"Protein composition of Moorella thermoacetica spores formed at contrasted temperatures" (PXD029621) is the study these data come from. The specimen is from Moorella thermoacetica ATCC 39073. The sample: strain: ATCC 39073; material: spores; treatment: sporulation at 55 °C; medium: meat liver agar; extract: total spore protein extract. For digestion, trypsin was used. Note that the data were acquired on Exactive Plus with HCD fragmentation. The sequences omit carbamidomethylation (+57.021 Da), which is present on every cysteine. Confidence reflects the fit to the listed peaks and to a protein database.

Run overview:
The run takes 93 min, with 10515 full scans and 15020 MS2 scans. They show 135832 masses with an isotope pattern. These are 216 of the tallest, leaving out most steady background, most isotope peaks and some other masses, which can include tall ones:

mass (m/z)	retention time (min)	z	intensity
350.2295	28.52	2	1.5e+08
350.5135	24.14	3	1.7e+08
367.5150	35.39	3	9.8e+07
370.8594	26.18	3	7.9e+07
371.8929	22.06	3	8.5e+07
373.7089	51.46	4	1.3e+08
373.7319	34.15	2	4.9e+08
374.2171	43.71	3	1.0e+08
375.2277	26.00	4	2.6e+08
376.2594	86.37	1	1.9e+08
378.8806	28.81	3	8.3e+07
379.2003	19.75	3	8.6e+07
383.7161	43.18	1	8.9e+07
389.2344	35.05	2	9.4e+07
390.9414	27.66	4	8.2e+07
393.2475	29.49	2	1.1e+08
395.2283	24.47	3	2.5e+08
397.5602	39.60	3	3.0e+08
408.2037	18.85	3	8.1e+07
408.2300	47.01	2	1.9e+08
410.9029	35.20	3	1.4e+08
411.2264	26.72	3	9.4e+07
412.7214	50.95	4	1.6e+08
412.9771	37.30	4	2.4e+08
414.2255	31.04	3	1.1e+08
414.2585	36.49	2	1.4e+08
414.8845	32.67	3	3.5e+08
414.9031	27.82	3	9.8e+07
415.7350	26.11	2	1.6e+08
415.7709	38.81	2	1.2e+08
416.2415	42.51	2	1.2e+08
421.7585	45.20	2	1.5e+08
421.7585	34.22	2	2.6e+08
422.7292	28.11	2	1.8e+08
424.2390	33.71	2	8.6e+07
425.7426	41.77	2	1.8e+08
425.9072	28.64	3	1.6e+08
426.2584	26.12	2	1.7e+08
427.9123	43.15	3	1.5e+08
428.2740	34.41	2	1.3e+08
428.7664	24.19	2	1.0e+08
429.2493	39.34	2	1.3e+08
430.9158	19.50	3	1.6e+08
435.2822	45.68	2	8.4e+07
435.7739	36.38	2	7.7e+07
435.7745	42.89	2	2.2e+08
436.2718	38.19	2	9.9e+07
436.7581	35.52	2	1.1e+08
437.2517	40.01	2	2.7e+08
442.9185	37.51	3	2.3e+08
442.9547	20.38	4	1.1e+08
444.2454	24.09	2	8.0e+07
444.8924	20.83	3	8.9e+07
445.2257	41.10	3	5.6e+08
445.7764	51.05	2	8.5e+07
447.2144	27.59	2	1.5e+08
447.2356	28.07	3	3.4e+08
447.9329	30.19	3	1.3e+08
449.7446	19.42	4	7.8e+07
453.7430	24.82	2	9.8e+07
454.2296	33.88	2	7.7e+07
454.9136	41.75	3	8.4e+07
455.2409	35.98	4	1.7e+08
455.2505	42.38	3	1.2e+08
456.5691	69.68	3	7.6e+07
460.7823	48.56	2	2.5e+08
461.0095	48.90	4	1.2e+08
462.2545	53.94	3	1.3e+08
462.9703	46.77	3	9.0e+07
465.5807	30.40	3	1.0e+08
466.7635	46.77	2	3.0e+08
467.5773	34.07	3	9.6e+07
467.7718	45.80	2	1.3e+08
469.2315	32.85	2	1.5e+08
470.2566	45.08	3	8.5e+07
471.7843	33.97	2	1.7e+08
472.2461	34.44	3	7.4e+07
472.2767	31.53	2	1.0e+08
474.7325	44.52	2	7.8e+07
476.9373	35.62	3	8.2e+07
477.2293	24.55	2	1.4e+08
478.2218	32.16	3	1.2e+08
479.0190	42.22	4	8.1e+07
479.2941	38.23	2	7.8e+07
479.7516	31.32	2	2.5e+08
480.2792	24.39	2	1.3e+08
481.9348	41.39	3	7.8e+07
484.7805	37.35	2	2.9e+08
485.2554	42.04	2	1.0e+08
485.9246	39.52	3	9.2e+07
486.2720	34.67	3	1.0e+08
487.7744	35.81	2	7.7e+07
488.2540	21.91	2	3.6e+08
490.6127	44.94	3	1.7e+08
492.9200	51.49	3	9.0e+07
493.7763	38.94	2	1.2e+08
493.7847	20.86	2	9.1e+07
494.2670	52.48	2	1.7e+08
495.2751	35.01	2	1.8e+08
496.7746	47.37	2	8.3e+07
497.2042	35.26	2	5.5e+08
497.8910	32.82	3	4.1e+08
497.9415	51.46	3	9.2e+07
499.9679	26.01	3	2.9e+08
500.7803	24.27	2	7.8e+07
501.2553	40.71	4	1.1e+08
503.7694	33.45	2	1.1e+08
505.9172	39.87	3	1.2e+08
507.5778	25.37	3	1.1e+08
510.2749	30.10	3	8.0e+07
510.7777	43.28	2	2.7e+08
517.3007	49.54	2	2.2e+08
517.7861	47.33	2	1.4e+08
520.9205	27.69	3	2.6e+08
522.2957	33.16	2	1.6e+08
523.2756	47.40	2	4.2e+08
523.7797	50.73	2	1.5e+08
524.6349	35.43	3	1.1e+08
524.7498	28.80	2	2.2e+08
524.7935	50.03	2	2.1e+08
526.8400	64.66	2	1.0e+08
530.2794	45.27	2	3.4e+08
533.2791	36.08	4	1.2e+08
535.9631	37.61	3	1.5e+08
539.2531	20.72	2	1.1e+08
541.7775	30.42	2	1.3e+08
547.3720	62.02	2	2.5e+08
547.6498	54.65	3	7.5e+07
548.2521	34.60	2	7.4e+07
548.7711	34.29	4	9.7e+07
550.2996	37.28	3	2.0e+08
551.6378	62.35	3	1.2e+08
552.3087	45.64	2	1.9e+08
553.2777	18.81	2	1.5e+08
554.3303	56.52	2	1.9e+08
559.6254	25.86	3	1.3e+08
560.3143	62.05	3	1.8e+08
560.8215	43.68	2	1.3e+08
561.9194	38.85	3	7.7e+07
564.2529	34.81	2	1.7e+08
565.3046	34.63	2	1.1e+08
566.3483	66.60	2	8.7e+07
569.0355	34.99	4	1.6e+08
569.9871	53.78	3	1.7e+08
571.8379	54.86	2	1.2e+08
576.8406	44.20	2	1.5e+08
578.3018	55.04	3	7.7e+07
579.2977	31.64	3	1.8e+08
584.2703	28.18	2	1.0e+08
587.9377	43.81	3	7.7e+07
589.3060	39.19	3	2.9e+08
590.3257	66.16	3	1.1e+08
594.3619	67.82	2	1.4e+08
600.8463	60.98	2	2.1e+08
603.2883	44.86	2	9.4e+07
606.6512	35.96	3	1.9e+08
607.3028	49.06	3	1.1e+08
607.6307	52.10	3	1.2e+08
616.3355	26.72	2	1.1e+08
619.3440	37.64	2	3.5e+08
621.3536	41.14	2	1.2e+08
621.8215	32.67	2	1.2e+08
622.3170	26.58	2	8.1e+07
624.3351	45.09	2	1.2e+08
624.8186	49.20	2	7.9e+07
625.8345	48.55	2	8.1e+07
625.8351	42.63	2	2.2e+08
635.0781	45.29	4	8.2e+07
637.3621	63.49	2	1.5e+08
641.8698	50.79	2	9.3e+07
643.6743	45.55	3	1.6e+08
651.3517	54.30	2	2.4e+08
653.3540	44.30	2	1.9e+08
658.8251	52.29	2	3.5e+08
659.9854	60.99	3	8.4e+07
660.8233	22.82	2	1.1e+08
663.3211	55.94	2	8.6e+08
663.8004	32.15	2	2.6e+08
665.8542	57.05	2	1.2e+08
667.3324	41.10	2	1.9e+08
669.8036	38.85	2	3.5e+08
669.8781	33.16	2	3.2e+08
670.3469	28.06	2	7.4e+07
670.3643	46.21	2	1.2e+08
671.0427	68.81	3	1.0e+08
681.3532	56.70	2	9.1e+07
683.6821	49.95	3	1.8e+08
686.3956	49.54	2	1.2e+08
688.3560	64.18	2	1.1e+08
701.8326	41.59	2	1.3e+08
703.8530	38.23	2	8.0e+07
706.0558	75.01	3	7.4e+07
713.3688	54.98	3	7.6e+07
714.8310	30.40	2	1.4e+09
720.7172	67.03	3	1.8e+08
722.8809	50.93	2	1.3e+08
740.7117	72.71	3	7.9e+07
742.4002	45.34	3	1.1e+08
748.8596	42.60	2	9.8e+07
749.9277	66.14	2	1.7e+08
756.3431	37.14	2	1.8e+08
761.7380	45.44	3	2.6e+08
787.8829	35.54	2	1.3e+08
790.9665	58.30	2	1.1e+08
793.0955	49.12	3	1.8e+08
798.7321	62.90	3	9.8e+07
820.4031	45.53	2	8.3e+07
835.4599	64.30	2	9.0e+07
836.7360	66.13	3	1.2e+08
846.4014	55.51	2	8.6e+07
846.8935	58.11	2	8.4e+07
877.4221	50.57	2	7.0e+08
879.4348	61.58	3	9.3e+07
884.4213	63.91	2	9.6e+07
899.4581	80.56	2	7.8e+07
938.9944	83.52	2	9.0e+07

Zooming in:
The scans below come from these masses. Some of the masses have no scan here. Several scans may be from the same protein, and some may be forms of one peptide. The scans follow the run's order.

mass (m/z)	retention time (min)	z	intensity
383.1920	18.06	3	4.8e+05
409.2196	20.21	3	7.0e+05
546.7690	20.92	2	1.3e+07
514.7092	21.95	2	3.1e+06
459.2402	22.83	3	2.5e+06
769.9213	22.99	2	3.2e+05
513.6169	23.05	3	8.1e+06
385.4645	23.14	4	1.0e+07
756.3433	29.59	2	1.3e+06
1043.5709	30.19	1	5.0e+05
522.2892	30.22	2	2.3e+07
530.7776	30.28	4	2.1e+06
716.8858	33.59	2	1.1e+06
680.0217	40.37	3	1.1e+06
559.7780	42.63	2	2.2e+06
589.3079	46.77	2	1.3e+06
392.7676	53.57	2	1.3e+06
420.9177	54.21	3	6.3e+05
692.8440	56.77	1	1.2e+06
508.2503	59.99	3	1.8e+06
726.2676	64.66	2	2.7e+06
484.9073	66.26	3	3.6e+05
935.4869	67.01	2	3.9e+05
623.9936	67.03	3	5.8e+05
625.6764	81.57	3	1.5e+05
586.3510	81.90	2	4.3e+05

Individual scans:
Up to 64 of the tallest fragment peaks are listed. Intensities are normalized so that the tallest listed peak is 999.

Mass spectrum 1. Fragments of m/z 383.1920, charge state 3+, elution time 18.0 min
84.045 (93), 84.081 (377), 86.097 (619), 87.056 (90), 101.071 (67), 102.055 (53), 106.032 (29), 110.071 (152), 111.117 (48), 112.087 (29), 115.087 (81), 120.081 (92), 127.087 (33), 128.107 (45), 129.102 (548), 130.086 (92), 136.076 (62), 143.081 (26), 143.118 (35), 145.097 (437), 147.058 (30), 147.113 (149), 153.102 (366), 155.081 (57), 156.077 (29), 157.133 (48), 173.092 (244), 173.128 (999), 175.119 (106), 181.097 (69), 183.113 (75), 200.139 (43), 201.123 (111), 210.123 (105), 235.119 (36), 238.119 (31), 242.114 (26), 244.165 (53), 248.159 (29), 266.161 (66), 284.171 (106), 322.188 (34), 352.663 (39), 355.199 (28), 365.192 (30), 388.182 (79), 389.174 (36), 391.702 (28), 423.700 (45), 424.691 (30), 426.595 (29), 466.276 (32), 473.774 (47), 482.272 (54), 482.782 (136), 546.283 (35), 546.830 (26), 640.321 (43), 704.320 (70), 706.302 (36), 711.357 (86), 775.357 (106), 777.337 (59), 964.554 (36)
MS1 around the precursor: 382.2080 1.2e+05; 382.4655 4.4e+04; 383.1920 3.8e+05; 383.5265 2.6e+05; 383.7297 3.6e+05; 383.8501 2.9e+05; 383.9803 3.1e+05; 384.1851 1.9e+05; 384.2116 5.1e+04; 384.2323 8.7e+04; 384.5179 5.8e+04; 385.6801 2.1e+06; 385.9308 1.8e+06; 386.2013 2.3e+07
Suggested sequence: no peptide assigned

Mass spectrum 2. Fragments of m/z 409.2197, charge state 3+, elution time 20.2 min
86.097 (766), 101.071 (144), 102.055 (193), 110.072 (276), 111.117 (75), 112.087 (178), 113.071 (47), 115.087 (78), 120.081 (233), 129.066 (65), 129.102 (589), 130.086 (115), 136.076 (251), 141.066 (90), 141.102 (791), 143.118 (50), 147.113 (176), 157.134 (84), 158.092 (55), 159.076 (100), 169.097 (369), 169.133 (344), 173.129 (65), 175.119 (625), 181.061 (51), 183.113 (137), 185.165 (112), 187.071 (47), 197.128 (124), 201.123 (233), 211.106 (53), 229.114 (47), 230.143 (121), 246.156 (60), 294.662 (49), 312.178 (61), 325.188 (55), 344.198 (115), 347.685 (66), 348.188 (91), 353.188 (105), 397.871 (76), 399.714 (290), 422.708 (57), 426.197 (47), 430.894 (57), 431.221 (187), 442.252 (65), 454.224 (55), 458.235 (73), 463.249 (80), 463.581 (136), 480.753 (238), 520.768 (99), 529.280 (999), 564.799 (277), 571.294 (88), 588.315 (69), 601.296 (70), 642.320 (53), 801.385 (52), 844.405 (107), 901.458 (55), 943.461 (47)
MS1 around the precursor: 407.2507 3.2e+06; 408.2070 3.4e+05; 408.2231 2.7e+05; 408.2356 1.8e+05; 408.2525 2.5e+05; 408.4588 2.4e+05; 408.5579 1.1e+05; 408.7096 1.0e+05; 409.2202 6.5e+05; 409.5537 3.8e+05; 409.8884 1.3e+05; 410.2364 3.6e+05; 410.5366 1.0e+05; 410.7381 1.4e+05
Suggested sequence: none found

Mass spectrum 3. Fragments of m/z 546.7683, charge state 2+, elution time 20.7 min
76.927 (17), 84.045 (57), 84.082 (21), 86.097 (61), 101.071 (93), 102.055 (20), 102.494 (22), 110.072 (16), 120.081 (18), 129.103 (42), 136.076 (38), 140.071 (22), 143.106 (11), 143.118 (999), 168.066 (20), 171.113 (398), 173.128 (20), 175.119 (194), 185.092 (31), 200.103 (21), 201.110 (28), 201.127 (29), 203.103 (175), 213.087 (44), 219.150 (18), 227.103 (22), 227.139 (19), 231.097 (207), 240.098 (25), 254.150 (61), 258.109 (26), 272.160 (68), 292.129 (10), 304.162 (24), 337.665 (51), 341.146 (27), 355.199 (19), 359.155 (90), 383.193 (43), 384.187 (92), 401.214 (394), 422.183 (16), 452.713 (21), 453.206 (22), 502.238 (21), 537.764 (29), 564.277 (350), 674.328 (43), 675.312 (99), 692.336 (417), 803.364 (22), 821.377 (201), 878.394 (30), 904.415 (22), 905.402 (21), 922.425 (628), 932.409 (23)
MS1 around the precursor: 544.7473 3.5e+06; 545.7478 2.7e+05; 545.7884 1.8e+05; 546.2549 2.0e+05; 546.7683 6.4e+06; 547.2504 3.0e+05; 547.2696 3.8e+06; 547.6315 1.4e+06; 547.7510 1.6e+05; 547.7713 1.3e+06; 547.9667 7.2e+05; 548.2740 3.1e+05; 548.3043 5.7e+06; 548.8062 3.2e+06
Suggested sequence: AVTEQYPER [near certain, 99%]
Source protein: NADH dehydrogenase subunit I (Moth_0982, Q2RJU2)
Matched peaks:
175.119  y(1)
304.162  y(2)
401.214  y(3)
564.277  y(4)
821.377  y(6)
922.425  y(7)
171.113  b(2)
272.160  b(3)
384.187  y(3)-17
674.328  y(5)-18
675.312  y(5)-17
337.665  y(5)-18(2+)
803.364  y(6)-18
904.415  y(7)-18
905.402  y(7)-17
452.713  y(7)-18(2+)
453.206  y(7)-17(2+)
254.150  b(3)-18
383.193  b(4)-18
143.118  a(2)
537.764  precursor-18(2+)
203.103  internal TE-28
213.087  internal TE-18
227.103  internal PE
231.097  internal TE
240.098  internal EQ-18
258.109  internal EQ
292.129  internal QY
341.146  internal TEQ-18
359.155  internal TEQ
84.045  imm E-18
101.071  imm Q
102.055  imm E
136.076  imm Y

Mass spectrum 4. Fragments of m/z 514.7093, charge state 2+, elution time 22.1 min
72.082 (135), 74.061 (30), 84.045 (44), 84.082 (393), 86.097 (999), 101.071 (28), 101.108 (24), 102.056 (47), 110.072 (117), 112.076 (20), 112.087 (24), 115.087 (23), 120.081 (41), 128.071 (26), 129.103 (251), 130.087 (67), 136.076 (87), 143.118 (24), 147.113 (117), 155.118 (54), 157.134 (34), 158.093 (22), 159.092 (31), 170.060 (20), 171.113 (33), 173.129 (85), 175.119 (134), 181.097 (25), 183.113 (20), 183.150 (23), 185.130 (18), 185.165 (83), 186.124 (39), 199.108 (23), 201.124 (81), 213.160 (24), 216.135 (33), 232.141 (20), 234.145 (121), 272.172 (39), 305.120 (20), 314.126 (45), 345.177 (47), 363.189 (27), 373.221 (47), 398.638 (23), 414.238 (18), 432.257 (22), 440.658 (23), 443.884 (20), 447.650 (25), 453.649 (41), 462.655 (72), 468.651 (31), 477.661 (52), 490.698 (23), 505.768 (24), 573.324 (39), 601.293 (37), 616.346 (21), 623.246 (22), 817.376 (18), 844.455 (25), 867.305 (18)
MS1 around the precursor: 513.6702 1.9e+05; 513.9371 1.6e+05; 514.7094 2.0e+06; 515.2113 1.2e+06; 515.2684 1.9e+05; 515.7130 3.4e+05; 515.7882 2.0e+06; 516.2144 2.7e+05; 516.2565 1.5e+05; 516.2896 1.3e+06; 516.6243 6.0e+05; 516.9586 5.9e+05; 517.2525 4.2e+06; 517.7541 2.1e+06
Suggested sequence: none found

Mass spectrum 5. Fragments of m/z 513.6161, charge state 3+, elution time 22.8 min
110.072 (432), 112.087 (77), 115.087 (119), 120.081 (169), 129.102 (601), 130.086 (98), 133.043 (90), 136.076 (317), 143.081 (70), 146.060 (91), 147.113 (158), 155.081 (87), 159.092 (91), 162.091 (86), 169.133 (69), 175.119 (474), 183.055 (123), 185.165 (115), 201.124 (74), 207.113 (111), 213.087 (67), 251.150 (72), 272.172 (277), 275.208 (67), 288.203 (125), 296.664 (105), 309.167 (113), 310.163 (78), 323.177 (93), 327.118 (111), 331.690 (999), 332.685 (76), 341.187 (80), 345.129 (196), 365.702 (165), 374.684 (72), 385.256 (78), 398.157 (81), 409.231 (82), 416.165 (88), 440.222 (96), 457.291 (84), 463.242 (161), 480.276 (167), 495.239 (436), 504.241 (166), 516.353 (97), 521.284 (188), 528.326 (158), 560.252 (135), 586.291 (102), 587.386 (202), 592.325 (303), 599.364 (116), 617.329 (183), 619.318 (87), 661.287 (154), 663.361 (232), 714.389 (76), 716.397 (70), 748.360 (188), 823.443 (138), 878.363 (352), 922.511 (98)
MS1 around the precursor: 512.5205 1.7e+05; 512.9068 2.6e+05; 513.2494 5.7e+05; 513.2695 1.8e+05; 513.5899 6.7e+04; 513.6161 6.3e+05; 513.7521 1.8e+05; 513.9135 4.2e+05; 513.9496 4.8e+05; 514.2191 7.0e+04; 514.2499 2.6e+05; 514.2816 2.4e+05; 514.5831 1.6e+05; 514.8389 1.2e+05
Suggested sequence: ARPDIQAAVHAHPR [near certain, 99%]
Source protein: Class II aldolase/adducin-like protein (Moth_0704, Q2RKL7)
Matched peaks:
175.119  y(1)
272.172  y(2)
409.231  y(3)
617.329  y(5)
309.167  y(5)(2+)
716.397  y(6)
440.222  b(4)
341.187  b(6)(2+)
823.443  b(8)
922.511  b(9)
463.242  y(4)-17
663.361  b(6)-18
521.284  b(10)-18(2+)
110.072  imm H
112.087  imm R-17

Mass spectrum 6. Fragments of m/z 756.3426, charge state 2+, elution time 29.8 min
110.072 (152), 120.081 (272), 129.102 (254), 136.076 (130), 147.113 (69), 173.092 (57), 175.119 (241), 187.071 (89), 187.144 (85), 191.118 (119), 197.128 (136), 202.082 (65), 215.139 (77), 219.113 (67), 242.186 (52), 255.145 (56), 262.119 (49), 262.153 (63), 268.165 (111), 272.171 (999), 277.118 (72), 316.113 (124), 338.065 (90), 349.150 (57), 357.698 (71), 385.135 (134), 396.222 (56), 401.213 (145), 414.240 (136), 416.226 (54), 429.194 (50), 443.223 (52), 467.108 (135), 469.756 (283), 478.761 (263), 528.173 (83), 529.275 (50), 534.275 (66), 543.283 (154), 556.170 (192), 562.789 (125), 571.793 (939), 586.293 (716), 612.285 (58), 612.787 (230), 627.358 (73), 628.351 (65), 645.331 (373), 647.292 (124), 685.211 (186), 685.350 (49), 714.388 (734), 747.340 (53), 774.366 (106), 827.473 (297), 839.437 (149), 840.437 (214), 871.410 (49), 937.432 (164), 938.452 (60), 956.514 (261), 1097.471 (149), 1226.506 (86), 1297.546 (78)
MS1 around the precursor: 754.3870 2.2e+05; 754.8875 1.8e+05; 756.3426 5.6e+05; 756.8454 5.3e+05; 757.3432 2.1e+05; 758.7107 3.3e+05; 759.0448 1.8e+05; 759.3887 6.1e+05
Suggested sequence: ITAECYEPNTASR [near certain, 99%]
Source protein: Glycoside hydrolase, family 57 (Moth_1810, Q2RHH9)
Matched peaks:
175.119  y(1)
262.153  y(2)
645.331  y(6)
774.366  y(7)
937.432  y(8)
1097.471  y(9)
1226.506  y(10)
1297.546  y(11)
215.139  b(2)
416.226  y(4)-18
197.128  b(2)-18
268.165  b(3)-18
187.144  a(2)
747.340  precursor-18(2+)
136.076  imm Y

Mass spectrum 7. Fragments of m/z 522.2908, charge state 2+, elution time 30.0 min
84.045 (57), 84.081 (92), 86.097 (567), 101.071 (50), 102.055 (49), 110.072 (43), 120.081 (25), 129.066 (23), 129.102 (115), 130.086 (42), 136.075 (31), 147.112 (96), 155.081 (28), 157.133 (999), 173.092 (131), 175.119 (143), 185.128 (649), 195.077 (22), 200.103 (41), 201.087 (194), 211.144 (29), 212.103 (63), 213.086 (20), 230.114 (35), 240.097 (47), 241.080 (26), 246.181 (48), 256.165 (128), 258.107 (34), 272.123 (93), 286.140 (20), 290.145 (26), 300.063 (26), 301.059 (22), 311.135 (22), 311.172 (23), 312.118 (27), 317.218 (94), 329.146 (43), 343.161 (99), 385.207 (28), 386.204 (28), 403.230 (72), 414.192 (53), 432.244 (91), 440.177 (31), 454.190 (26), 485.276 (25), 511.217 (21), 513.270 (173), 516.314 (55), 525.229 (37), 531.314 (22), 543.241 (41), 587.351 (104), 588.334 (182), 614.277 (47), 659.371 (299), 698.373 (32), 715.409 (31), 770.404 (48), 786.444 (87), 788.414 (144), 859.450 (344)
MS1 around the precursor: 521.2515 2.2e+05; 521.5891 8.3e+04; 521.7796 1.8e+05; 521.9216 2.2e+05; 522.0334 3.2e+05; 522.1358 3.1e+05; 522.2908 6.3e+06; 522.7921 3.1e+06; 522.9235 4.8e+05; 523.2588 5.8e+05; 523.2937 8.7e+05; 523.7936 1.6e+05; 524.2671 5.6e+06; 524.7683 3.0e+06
Suggested sequence: ALAEAGVDAVK [near certain, 99%]
Source protein: Inosine-5'-monophosphate dehydrogenase (guaB_1, A0A1J5JTU0, Neomoorella thermoacetica)
Matched peaks:
147.112  y(1)
246.181  y(2)
317.218  y(3)
432.244  y(4)
531.314  y(5)
588.334  y(6)
659.371  y(7)
788.414  y(8)
859.450  y(9)
185.128  b(2)
256.165  b(3)
385.207  b(4)
513.270  b(6)
129.102  y(1)-18
130.086  y(1)-17
770.404  y(8)-18
157.133  a(2)
101.071  internal AG-28
129.066  internal AG
173.092  internal AE-28
201.087  internal AE
240.097  internal EAG-18
258.107  internal EAG
272.123  internal AEA
286.140  internal VDA
329.146  internal AEAG
343.161  internal AGVD
84.045  imm E-18
84.081  imm K-17
86.097  imm L/I
102.055  imm E

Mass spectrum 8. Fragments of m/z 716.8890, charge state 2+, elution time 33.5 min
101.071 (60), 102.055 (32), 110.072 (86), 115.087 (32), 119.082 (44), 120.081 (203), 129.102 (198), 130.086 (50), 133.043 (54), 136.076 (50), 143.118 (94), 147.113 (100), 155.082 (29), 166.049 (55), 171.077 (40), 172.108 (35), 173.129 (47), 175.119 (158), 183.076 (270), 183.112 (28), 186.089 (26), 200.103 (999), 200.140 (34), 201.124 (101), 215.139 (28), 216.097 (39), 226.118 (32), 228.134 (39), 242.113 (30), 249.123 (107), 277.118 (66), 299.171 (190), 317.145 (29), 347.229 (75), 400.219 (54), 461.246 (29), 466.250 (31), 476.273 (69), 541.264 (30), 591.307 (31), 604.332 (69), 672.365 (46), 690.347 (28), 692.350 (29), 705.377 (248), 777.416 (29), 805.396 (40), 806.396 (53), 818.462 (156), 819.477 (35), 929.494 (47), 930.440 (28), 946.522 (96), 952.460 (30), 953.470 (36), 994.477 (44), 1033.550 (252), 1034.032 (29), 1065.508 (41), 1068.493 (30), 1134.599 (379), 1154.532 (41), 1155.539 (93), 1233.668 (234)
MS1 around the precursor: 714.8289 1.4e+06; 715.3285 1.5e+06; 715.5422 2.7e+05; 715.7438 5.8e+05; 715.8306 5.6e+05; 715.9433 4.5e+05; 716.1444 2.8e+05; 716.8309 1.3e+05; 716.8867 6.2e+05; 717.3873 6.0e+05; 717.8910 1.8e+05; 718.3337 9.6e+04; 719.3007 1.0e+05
Suggested sequence: AQVTSQITQESIK [near certain, 99%]
Source protein: Glycoside hydrolase, family 57 (Moth_1810, Q2RHH9)
Matched peaks:
147.113  y(1)
347.229  y(3)
476.273  y(4)
604.332  y(5)
705.377  y(6)
818.462  y(7)
946.522  y(8)
1033.550  y(9)
1134.599  y(10)
1233.668  y(11)
200.103  b(2)
299.171  b(3)
400.219  b(4)
129.102  y(1)-18
130.086  y(1)-17
929.494  y(8)-17
672.365  y(12)-18(2+)
183.076  b(2)-17
172.108  a(2)
173.129  internal VT-28
183.112  internal VT-18
200.140  internal QV-28
201.124  internal VT
215.139  internal IT
216.097  internal SQ
228.134  internal QV
317.145  internal TSQ
101.071  imm Q
102.055  imm E

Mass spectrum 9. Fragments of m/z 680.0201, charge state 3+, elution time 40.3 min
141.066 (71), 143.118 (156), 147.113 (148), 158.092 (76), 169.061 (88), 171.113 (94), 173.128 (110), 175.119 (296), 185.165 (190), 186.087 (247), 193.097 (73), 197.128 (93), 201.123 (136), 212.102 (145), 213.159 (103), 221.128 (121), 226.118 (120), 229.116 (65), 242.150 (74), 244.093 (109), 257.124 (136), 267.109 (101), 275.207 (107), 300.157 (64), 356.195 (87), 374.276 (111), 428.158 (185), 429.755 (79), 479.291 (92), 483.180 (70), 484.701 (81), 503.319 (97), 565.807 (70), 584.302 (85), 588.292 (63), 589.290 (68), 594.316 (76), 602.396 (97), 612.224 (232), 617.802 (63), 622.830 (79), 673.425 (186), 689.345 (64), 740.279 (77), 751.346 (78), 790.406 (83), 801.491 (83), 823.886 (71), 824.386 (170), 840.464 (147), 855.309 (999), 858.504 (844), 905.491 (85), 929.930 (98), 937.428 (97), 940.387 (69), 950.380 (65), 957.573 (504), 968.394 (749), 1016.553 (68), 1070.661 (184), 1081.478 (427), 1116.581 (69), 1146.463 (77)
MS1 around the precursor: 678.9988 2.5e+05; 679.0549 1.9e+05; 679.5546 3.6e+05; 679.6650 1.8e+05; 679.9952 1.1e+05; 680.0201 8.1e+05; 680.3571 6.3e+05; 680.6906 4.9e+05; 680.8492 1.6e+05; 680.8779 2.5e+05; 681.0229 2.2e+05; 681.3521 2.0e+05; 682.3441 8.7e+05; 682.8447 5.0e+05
Suggested sequence: HEDTEQDLLVGQAVEVKK [near certain, 99%]
Source protein: NADH dehydrogenase subunit I (Moth_0982, Q2RJU2)
Matched peaks:
147.113  y(1)
275.207  y(2)
374.276  y(3)
503.319  y(4)
673.425  y(6)
801.491  y(7)
858.504  y(8)
429.755  y(8)(2+)
957.573  y(9)
479.291  y(9)(2+)
1070.661  y(10)
267.109  b(2)
483.180  b(4)
612.224  b(5)
740.279  b(6)
855.309  b(7)
428.158  b(7)(2+)
968.394  b(8)
484.701  b(8)(2+)
1081.478  b(9)
950.380  b(8)-18
823.886  b(15)-18(2+)
824.386  b(15)-17(2+)
143.118  internal AV-28
158.092  internal GQ-28
171.113  internal AV
185.165  internal LV-28
186.087  internal GQ
201.123  internal DL-28
213.159  internal LV
229.116  internal DL
244.093  internal QD
257.124  internal GQA
300.157  internal AVE
356.195  internal VGQA

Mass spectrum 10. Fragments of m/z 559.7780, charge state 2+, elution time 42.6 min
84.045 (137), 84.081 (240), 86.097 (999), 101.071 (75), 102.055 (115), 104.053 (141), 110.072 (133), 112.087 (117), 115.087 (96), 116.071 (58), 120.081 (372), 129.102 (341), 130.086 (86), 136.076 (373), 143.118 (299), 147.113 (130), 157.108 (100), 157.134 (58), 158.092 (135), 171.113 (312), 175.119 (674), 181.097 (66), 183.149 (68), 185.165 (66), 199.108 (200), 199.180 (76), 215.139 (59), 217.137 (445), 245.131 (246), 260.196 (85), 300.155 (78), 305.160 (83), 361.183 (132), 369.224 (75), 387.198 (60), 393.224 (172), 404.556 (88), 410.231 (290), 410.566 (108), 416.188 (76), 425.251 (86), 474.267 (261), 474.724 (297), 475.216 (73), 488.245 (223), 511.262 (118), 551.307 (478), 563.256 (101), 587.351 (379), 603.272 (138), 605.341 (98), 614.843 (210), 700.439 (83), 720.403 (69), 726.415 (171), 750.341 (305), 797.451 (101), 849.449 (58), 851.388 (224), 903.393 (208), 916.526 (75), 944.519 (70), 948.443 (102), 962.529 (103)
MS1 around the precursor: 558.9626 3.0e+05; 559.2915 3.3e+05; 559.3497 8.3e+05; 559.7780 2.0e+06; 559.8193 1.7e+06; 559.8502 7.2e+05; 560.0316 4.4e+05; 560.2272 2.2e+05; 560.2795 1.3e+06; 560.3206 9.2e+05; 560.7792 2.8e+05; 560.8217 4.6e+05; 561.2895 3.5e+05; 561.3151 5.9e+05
Suggested sequence: GIPTFDTPDR [near certain, 99%]
Source protein: CoA-binding protein (Moth_0380, Q2RLH5)
Matched peaks:
175.119  y(1)
387.198  y(3)
488.245  y(4)
603.272  y(5)
750.341  y(6)
851.388  y(7)
948.443  y(8)
474.724  y(8)(2+)
171.113  b(2)
157.108  y(1)-18
158.092  y(1)-17
143.118  a(2)
86.097  imm L/I
112.087  imm R-17
120.081  imm F
Looks chimeric with: RLEVVEAFR, 2+, precursor 559.82. Ions: y(3) 393.224, y(6) 720.403, b(6) 726.415, b(7) 797.451, y(7) 849.449, b(8) 944.519, y(8) 962.529

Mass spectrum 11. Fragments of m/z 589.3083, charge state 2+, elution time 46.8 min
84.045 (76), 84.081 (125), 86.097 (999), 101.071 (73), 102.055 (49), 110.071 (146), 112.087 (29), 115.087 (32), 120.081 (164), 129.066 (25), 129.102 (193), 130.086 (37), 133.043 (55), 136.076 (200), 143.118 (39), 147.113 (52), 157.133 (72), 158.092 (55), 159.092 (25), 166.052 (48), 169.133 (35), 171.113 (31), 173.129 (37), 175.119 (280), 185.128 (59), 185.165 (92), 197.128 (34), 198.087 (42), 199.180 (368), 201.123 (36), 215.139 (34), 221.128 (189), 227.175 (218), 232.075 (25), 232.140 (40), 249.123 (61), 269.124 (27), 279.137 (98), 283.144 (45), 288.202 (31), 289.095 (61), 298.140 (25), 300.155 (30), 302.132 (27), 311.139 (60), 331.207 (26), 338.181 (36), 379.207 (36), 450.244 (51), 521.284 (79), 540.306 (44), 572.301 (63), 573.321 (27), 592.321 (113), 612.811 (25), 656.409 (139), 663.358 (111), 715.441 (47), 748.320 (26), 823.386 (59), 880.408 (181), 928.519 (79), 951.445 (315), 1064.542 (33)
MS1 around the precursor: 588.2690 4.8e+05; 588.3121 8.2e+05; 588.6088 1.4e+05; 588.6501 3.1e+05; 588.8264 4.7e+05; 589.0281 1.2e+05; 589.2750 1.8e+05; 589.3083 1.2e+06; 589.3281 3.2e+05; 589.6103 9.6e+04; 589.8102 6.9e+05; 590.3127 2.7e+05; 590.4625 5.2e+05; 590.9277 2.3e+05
Suggested sequence: LLAGCAAAAFGR [near certain, 99%]
Source protein: F420-0:Gamma-glutamyl ligase (Moth_0992, Q2RJT2)
Matched peaks:
175.119  y(1)
232.140  y(2)
379.207  y(3)
450.244  y(4)
521.284  y(5)
592.321  y(6)
663.358  y(7)
823.386  y(8)
880.408  y(9)
951.445  y(10)
227.175  b(2)
158.092  y(1)-17
199.180  a(2)
101.071  internal AG-28
129.066  internal AG
157.133  internal LA-28
185.128  internal LA
232.075  internal CA
289.095  internal AGC
86.097  imm L/I
112.087  imm R-17
120.081  imm F
133.043  imm C(cam)

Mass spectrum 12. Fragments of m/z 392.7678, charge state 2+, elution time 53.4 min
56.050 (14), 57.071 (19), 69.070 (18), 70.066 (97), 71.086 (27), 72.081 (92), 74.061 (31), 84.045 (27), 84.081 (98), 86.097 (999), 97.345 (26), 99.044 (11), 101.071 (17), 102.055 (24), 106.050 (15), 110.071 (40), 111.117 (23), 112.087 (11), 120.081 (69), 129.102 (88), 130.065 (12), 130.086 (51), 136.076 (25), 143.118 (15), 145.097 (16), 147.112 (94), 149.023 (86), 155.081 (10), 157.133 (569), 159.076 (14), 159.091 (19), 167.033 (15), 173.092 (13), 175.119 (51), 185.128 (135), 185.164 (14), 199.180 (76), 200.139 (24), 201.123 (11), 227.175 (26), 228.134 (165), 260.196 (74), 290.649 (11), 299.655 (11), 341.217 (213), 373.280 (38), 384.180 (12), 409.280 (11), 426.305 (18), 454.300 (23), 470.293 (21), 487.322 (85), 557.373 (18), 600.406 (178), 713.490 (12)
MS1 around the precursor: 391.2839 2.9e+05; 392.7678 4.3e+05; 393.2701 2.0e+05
Suggested sequence: ALINLIK [near certain, 99%]
Source protein: CoA-binding protein (Moth_0380, Q2RLH5)
Matched peaks:
147.112  y(1)
260.196  y(2)
373.280  y(3)
487.322  y(4)
600.406  y(5)
713.490  y(6)
185.128  b(2)
129.102  y(1)-18
130.086  y(1)-17
470.293  y(4)-17
157.133  a(2)
199.180  internal LI-28
200.139  internal IN-28
227.175  internal LI
228.134  internal IN
341.217  internal LIN
454.300  internal LINL
84.081  imm K-17
86.097  imm L/I

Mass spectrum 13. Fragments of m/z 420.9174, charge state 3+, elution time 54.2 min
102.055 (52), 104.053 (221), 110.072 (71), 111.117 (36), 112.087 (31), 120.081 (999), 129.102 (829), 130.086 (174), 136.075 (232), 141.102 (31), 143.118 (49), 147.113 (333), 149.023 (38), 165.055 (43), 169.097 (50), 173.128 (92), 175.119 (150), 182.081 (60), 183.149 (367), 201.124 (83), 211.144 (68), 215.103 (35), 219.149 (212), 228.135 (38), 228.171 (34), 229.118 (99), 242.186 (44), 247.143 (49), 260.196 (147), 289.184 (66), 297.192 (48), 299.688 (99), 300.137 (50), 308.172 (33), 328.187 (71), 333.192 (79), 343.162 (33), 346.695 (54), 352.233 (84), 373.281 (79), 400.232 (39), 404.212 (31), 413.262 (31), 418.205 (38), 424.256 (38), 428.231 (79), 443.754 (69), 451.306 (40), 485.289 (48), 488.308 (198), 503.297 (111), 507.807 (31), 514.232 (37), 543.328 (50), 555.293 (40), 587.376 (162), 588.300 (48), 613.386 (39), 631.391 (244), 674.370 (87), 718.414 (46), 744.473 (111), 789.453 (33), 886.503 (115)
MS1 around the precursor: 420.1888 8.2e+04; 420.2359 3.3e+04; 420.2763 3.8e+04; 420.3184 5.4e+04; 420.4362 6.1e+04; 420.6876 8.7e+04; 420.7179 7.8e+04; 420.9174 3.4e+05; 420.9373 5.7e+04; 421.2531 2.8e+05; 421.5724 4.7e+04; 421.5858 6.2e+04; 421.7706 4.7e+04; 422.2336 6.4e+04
Suggested sequence: FVKPAMVDLLK [near certain, 99%]
Source protein: Glycoside hydrolase, family 57 (Moth_1810, Q2RHH9)
Matched peaks:
147.113  y(1)
260.196  y(2)
373.281  y(3)
488.308  y(4)
587.376  y(5)
718.414  y(6)
789.453  y(7)
886.503  y(8)
443.754  y(8)(2+)
507.807  y(9)(2+)
247.143  b(2)
543.328  b(5)
674.370  b(6)
129.102  y(1)-18
130.086  y(1)-17
242.186  y(2)-18
228.135  b(4)-17(2+)
219.149  a(2)
141.102  internal PA-28
169.097  internal PA
201.124  internal DL-28
215.103  internal VD
228.171  internal VK
229.118  internal DL
297.192  internal KPA
300.137  internal PAM
328.187  internal VDL
428.231  internal KPAM
514.232  internal PAMVD
104.053  imm M
120.081  imm F

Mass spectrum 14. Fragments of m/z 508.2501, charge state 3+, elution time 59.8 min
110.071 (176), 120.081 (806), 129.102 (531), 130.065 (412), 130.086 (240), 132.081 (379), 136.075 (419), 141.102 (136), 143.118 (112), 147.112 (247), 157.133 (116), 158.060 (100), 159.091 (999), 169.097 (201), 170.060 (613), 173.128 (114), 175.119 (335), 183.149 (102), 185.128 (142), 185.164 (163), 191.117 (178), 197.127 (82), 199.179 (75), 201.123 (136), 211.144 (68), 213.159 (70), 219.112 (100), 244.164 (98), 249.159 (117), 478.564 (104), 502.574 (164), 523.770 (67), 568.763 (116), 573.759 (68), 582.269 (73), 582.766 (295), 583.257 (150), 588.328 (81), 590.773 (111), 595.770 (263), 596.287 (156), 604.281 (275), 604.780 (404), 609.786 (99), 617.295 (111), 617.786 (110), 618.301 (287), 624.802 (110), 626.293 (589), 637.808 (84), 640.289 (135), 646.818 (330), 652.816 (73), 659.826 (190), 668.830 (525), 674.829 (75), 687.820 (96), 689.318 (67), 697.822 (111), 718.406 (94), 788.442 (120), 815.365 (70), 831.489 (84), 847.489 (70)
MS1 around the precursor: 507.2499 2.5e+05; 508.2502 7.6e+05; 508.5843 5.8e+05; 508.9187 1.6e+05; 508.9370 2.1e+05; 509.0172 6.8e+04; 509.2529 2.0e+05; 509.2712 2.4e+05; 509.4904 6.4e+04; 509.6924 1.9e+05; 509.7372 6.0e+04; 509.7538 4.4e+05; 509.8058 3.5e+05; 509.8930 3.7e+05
Suggested sequence: unknown

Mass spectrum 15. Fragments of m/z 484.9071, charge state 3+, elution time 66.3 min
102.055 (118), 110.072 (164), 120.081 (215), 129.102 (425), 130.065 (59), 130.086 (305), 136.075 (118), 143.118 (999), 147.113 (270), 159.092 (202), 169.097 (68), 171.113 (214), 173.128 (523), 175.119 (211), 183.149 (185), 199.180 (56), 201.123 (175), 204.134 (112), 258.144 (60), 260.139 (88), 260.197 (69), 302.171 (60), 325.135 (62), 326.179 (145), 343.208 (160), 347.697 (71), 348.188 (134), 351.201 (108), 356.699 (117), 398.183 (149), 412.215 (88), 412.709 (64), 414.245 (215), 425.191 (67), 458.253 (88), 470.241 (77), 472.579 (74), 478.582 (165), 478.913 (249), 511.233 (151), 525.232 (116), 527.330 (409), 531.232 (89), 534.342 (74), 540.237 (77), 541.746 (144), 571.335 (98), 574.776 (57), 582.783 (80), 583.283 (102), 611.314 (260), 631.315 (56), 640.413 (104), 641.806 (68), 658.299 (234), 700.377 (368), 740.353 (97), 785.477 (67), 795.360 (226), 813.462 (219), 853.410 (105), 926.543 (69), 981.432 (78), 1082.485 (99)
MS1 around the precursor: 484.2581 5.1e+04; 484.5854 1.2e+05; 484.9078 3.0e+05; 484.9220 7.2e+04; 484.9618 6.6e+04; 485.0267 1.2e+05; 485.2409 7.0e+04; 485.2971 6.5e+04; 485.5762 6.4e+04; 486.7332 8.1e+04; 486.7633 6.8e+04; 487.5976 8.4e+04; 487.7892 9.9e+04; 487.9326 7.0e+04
Suggested sequence: GLSITWHFCFGK [near certain, 99%]
Source protein: NADH dehydrogenase subunit I (Moth_0982, Q2RJU2)
Matched peaks:
147.113  y(1)
204.134  y(2)
351.201  y(3)
511.233  y(4)
658.299  y(5)
795.360  y(6)
398.183  y(6)(2+)
981.432  y(7)
1082.485  y(8)
541.746  y(8)(2+)
641.806  y(10)(2+)
171.113  b(2)
258.144  b(3)
129.102  y(1)-18
130.086  y(1)-17
143.118  a(2)
302.171  internal SIT
425.191  internal TWH
110.072  imm H
120.081  imm F
159.092  imm W
Looks chimeric with: RFPGIELILAPAR, 3+, precursor 484.96. Ions: y(1) 175.119, y(3) 343.208, y(4) 414.245, b(4) 458.253, y(5) 527.330, b(5) 571.335, y(6) 640.413, b(6) 700.377, b(7) 813.462, b(8) 926.543

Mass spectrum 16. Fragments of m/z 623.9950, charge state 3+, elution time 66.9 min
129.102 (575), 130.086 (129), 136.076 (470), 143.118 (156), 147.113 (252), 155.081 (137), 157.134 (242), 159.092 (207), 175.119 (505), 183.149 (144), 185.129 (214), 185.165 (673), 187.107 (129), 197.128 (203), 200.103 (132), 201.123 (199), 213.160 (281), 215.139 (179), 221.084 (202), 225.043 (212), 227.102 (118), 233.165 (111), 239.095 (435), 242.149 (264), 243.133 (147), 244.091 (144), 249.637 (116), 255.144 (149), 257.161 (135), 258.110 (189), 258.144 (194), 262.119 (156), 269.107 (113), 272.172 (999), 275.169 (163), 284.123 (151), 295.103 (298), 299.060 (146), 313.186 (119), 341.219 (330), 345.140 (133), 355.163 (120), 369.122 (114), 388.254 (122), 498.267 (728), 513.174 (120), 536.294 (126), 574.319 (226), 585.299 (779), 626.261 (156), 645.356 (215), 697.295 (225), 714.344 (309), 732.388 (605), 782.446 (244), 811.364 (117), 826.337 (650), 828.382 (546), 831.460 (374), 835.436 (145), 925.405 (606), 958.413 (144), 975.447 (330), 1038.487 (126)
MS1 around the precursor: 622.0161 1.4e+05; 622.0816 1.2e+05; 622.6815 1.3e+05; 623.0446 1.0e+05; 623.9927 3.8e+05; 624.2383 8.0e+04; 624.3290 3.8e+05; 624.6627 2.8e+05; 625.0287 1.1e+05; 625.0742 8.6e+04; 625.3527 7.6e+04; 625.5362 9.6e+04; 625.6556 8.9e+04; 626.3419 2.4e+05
Suggested sequence: VIQLAQELFNESPEPR [near certain, 99%]
Source protein: Glycoside hydrolase, family 57 (Moth_1810, Q2RHH9)
Matched peaks:
175.119  y(1)
272.172  y(2)
498.267  y(4)
249.637  y(4)(2+)
585.299  y(5)
714.344  y(6)
828.382  y(7)
975.447  y(8)
213.160  b(2)
341.219  b(3)
782.446  b(7)
255.144  y(2)-17
811.364  y(7)-17
185.165  a(2)
313.186  internal QLA

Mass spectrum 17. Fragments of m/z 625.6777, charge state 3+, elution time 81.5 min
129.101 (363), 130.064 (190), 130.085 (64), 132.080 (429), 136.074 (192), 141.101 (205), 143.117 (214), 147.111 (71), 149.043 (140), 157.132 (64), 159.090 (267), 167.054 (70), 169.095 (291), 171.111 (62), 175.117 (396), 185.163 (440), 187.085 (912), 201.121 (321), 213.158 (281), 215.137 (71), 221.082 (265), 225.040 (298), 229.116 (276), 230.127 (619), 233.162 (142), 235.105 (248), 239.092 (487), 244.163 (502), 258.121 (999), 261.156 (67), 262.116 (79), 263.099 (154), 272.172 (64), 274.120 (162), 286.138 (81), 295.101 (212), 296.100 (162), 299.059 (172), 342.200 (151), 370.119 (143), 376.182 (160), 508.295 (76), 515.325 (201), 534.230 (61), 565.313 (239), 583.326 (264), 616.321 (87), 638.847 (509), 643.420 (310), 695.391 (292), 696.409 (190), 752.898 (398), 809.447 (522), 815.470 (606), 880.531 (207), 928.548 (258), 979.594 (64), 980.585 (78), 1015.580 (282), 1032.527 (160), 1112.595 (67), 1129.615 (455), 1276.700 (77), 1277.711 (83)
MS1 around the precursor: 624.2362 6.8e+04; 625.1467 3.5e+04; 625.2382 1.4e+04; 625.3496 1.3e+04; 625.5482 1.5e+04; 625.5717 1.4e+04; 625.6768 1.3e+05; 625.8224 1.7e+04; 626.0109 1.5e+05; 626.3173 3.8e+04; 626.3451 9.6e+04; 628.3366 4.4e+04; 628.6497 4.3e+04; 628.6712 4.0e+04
Suggested sequence: AWLDLFNSLGDKLQVR [near certain, 99%]
Source protein: Glycoside hydrolase, family 57 (Moth_1810, Q2RHH9)
Matched peaks:
175.117  y(1)
515.325  y(4)
643.420  y(5)
815.470  y(7)
928.548  y(8)
1015.580  y(9)
508.295  y(9)(2+)
1129.615  y(10)
565.313  y(10)(2+)
1276.700  y(11)
638.847  y(11)(2+)
695.391  y(12)(2+)
752.898  y(13)(2+)
809.447  y(14)(2+)
258.121  b(2)
1112.595  y(10)-17
230.127  a(2)
143.117  internal LG-28
171.111  internal LG
201.121  internal SL
229.116  internal LD
233.162  internal LF-28
261.156  internal LF
262.116  internal FN
286.138  internal LGD
342.200  internal LDL
376.182  internal DLF
159.090  imm W
1277.711  y(11)+i

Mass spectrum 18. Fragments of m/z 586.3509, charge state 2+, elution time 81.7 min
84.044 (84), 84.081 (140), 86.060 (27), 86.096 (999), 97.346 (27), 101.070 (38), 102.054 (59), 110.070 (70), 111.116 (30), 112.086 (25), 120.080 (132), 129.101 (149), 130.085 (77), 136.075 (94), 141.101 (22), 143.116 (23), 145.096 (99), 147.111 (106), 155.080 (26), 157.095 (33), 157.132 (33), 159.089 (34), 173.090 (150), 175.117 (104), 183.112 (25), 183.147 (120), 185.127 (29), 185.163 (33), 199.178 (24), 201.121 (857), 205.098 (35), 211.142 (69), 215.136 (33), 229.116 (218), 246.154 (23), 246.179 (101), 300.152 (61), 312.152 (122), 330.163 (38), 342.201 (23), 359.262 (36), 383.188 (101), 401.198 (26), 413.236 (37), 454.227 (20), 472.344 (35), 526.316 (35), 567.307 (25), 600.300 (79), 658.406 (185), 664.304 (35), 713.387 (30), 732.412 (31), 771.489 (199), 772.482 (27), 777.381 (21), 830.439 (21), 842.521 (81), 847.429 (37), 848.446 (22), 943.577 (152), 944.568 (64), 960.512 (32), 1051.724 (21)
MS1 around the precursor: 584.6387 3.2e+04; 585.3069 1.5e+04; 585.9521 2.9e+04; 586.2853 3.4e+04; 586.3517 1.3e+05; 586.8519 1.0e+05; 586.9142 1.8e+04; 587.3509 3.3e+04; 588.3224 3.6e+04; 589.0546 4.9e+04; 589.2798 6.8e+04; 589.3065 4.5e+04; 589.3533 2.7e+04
Suggested sequence: DITALADLLVK [near certain, 99%]
Source protein: CoA-binding protein (Moth_0380, Q2RLH5)
Matched peaks:
147.111  y(1)
246.179  y(2)
359.262  y(3)
472.344  y(4)
658.406  y(6)
771.489  y(7)
842.521  y(8)
943.577  y(9)
229.116  b(2)
330.163  b(3)
401.198  b(4)
129.101  y(1)-18
130.085  y(1)-17
312.152  b(3)-18
383.188  b(4)-18
567.307  b(6)-18
201.121  a(2)
145.096  internal TA-28
155.080  internal TA-18
157.132  internal AL-28
173.090  internal TA
185.127  internal AL
215.136  internal IT
300.152  internal LAD
342.201  internal DLL
413.236  internal LADL
84.081  imm K-17
86.096  imm L/I

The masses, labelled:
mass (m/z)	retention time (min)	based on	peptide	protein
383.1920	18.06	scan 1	no label	-
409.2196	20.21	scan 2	no label	-
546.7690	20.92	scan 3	AVTEQYPER	NADH dehydrogenase subunit I (Q2RJU2)
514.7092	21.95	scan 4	no label	-
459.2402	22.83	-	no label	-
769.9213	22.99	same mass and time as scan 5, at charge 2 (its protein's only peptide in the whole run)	ARPDIQAAVHAHPR	Class II aldolase/adducin-like protein (Q2RKL7) (rests on one peptide)
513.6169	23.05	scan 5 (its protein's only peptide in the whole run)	ARPDIQAAVHAHPR	Class II aldolase/adducin-like protein (Q2RKL7) (rests on one peptide)
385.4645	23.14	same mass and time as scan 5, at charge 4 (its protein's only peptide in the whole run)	ARPDIQAAVHAHPR	Class II aldolase/adducin-like protein (Q2RKL7) (rests on one peptide)
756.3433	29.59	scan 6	ITAECYEPNTASR	Glycoside hydrolase, family 57 (Q2RHH9)
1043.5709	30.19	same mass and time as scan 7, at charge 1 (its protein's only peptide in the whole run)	ALAEAGVDAVK	Inosine-5'-monophosphate dehydrogenase (A0A1J5JTU0) (rests on one peptide)
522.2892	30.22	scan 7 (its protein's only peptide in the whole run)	ALAEAGVDAVK	Inosine-5'-monophosphate dehydrogenase (A0A1J5JTU0) (rests on one peptide)
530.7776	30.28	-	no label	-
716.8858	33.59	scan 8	AQVTSQITQESIK	Glycoside hydrolase, family 57 (Q2RHH9)
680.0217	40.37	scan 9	HEDTEQDLLVGQAVEVKK	NADH dehydrogenase subunit I (Q2RJU2)
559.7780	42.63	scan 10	GIPTFDTPDR	CoA-binding protein (Q2RLH5)
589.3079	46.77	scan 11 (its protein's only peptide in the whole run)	LLAGCAAAAFGR	F420-0:Gamma-glutamyl ligase (Q2RJT2) (rests on one peptide)
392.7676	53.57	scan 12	ALINLIK	CoA-binding protein (Q2RLH5)
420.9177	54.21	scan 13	FVKPAMVDLLK	Glycoside hydrolase, family 57 (Q2RHH9)
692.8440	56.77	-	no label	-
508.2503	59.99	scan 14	no label	-
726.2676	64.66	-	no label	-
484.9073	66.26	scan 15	GLSITWHFCFGK	NADH dehydrogenase subunit I (Q2RJU2)
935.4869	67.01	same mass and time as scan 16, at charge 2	VIQLAQELFNESPEPR	Glycoside hydrolase, family 57 (Q2RHH9)
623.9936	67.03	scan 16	VIQLAQELFNESPEPR	Glycoside hydrolase, family 57 (Q2RHH9)
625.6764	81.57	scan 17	AWLDLFNSLGDKLQVR	Glycoside hydrolase, family 57 (Q2RHH9)
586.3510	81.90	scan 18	DITALADLLVK	CoA-binding protein (Q2RLH5)

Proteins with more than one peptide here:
- Scans 3, 9 and 15: 3 peptides of NADH dehydrogenase subunit I (Moth_0982, Q2RJU2). These scans cover residues 9-29 and 115-132 of its 134 residues.
- Scans 6, 8, 13, 16 and 17: 5 peptides of Glycoside hydrolase, family 57 (Moth_1810, Q2RHH9). These scans cover residues 40-52, 452-467, 492-502, 547-559 and 791-806 of its 811 residues.
- Scans 10, 12 and 18: 3 peptides of CoA-binding protein (Moth_0380, Q2RLH5). These scans cover residues 439-448, 452-458 and 660-670 of its 707 residues.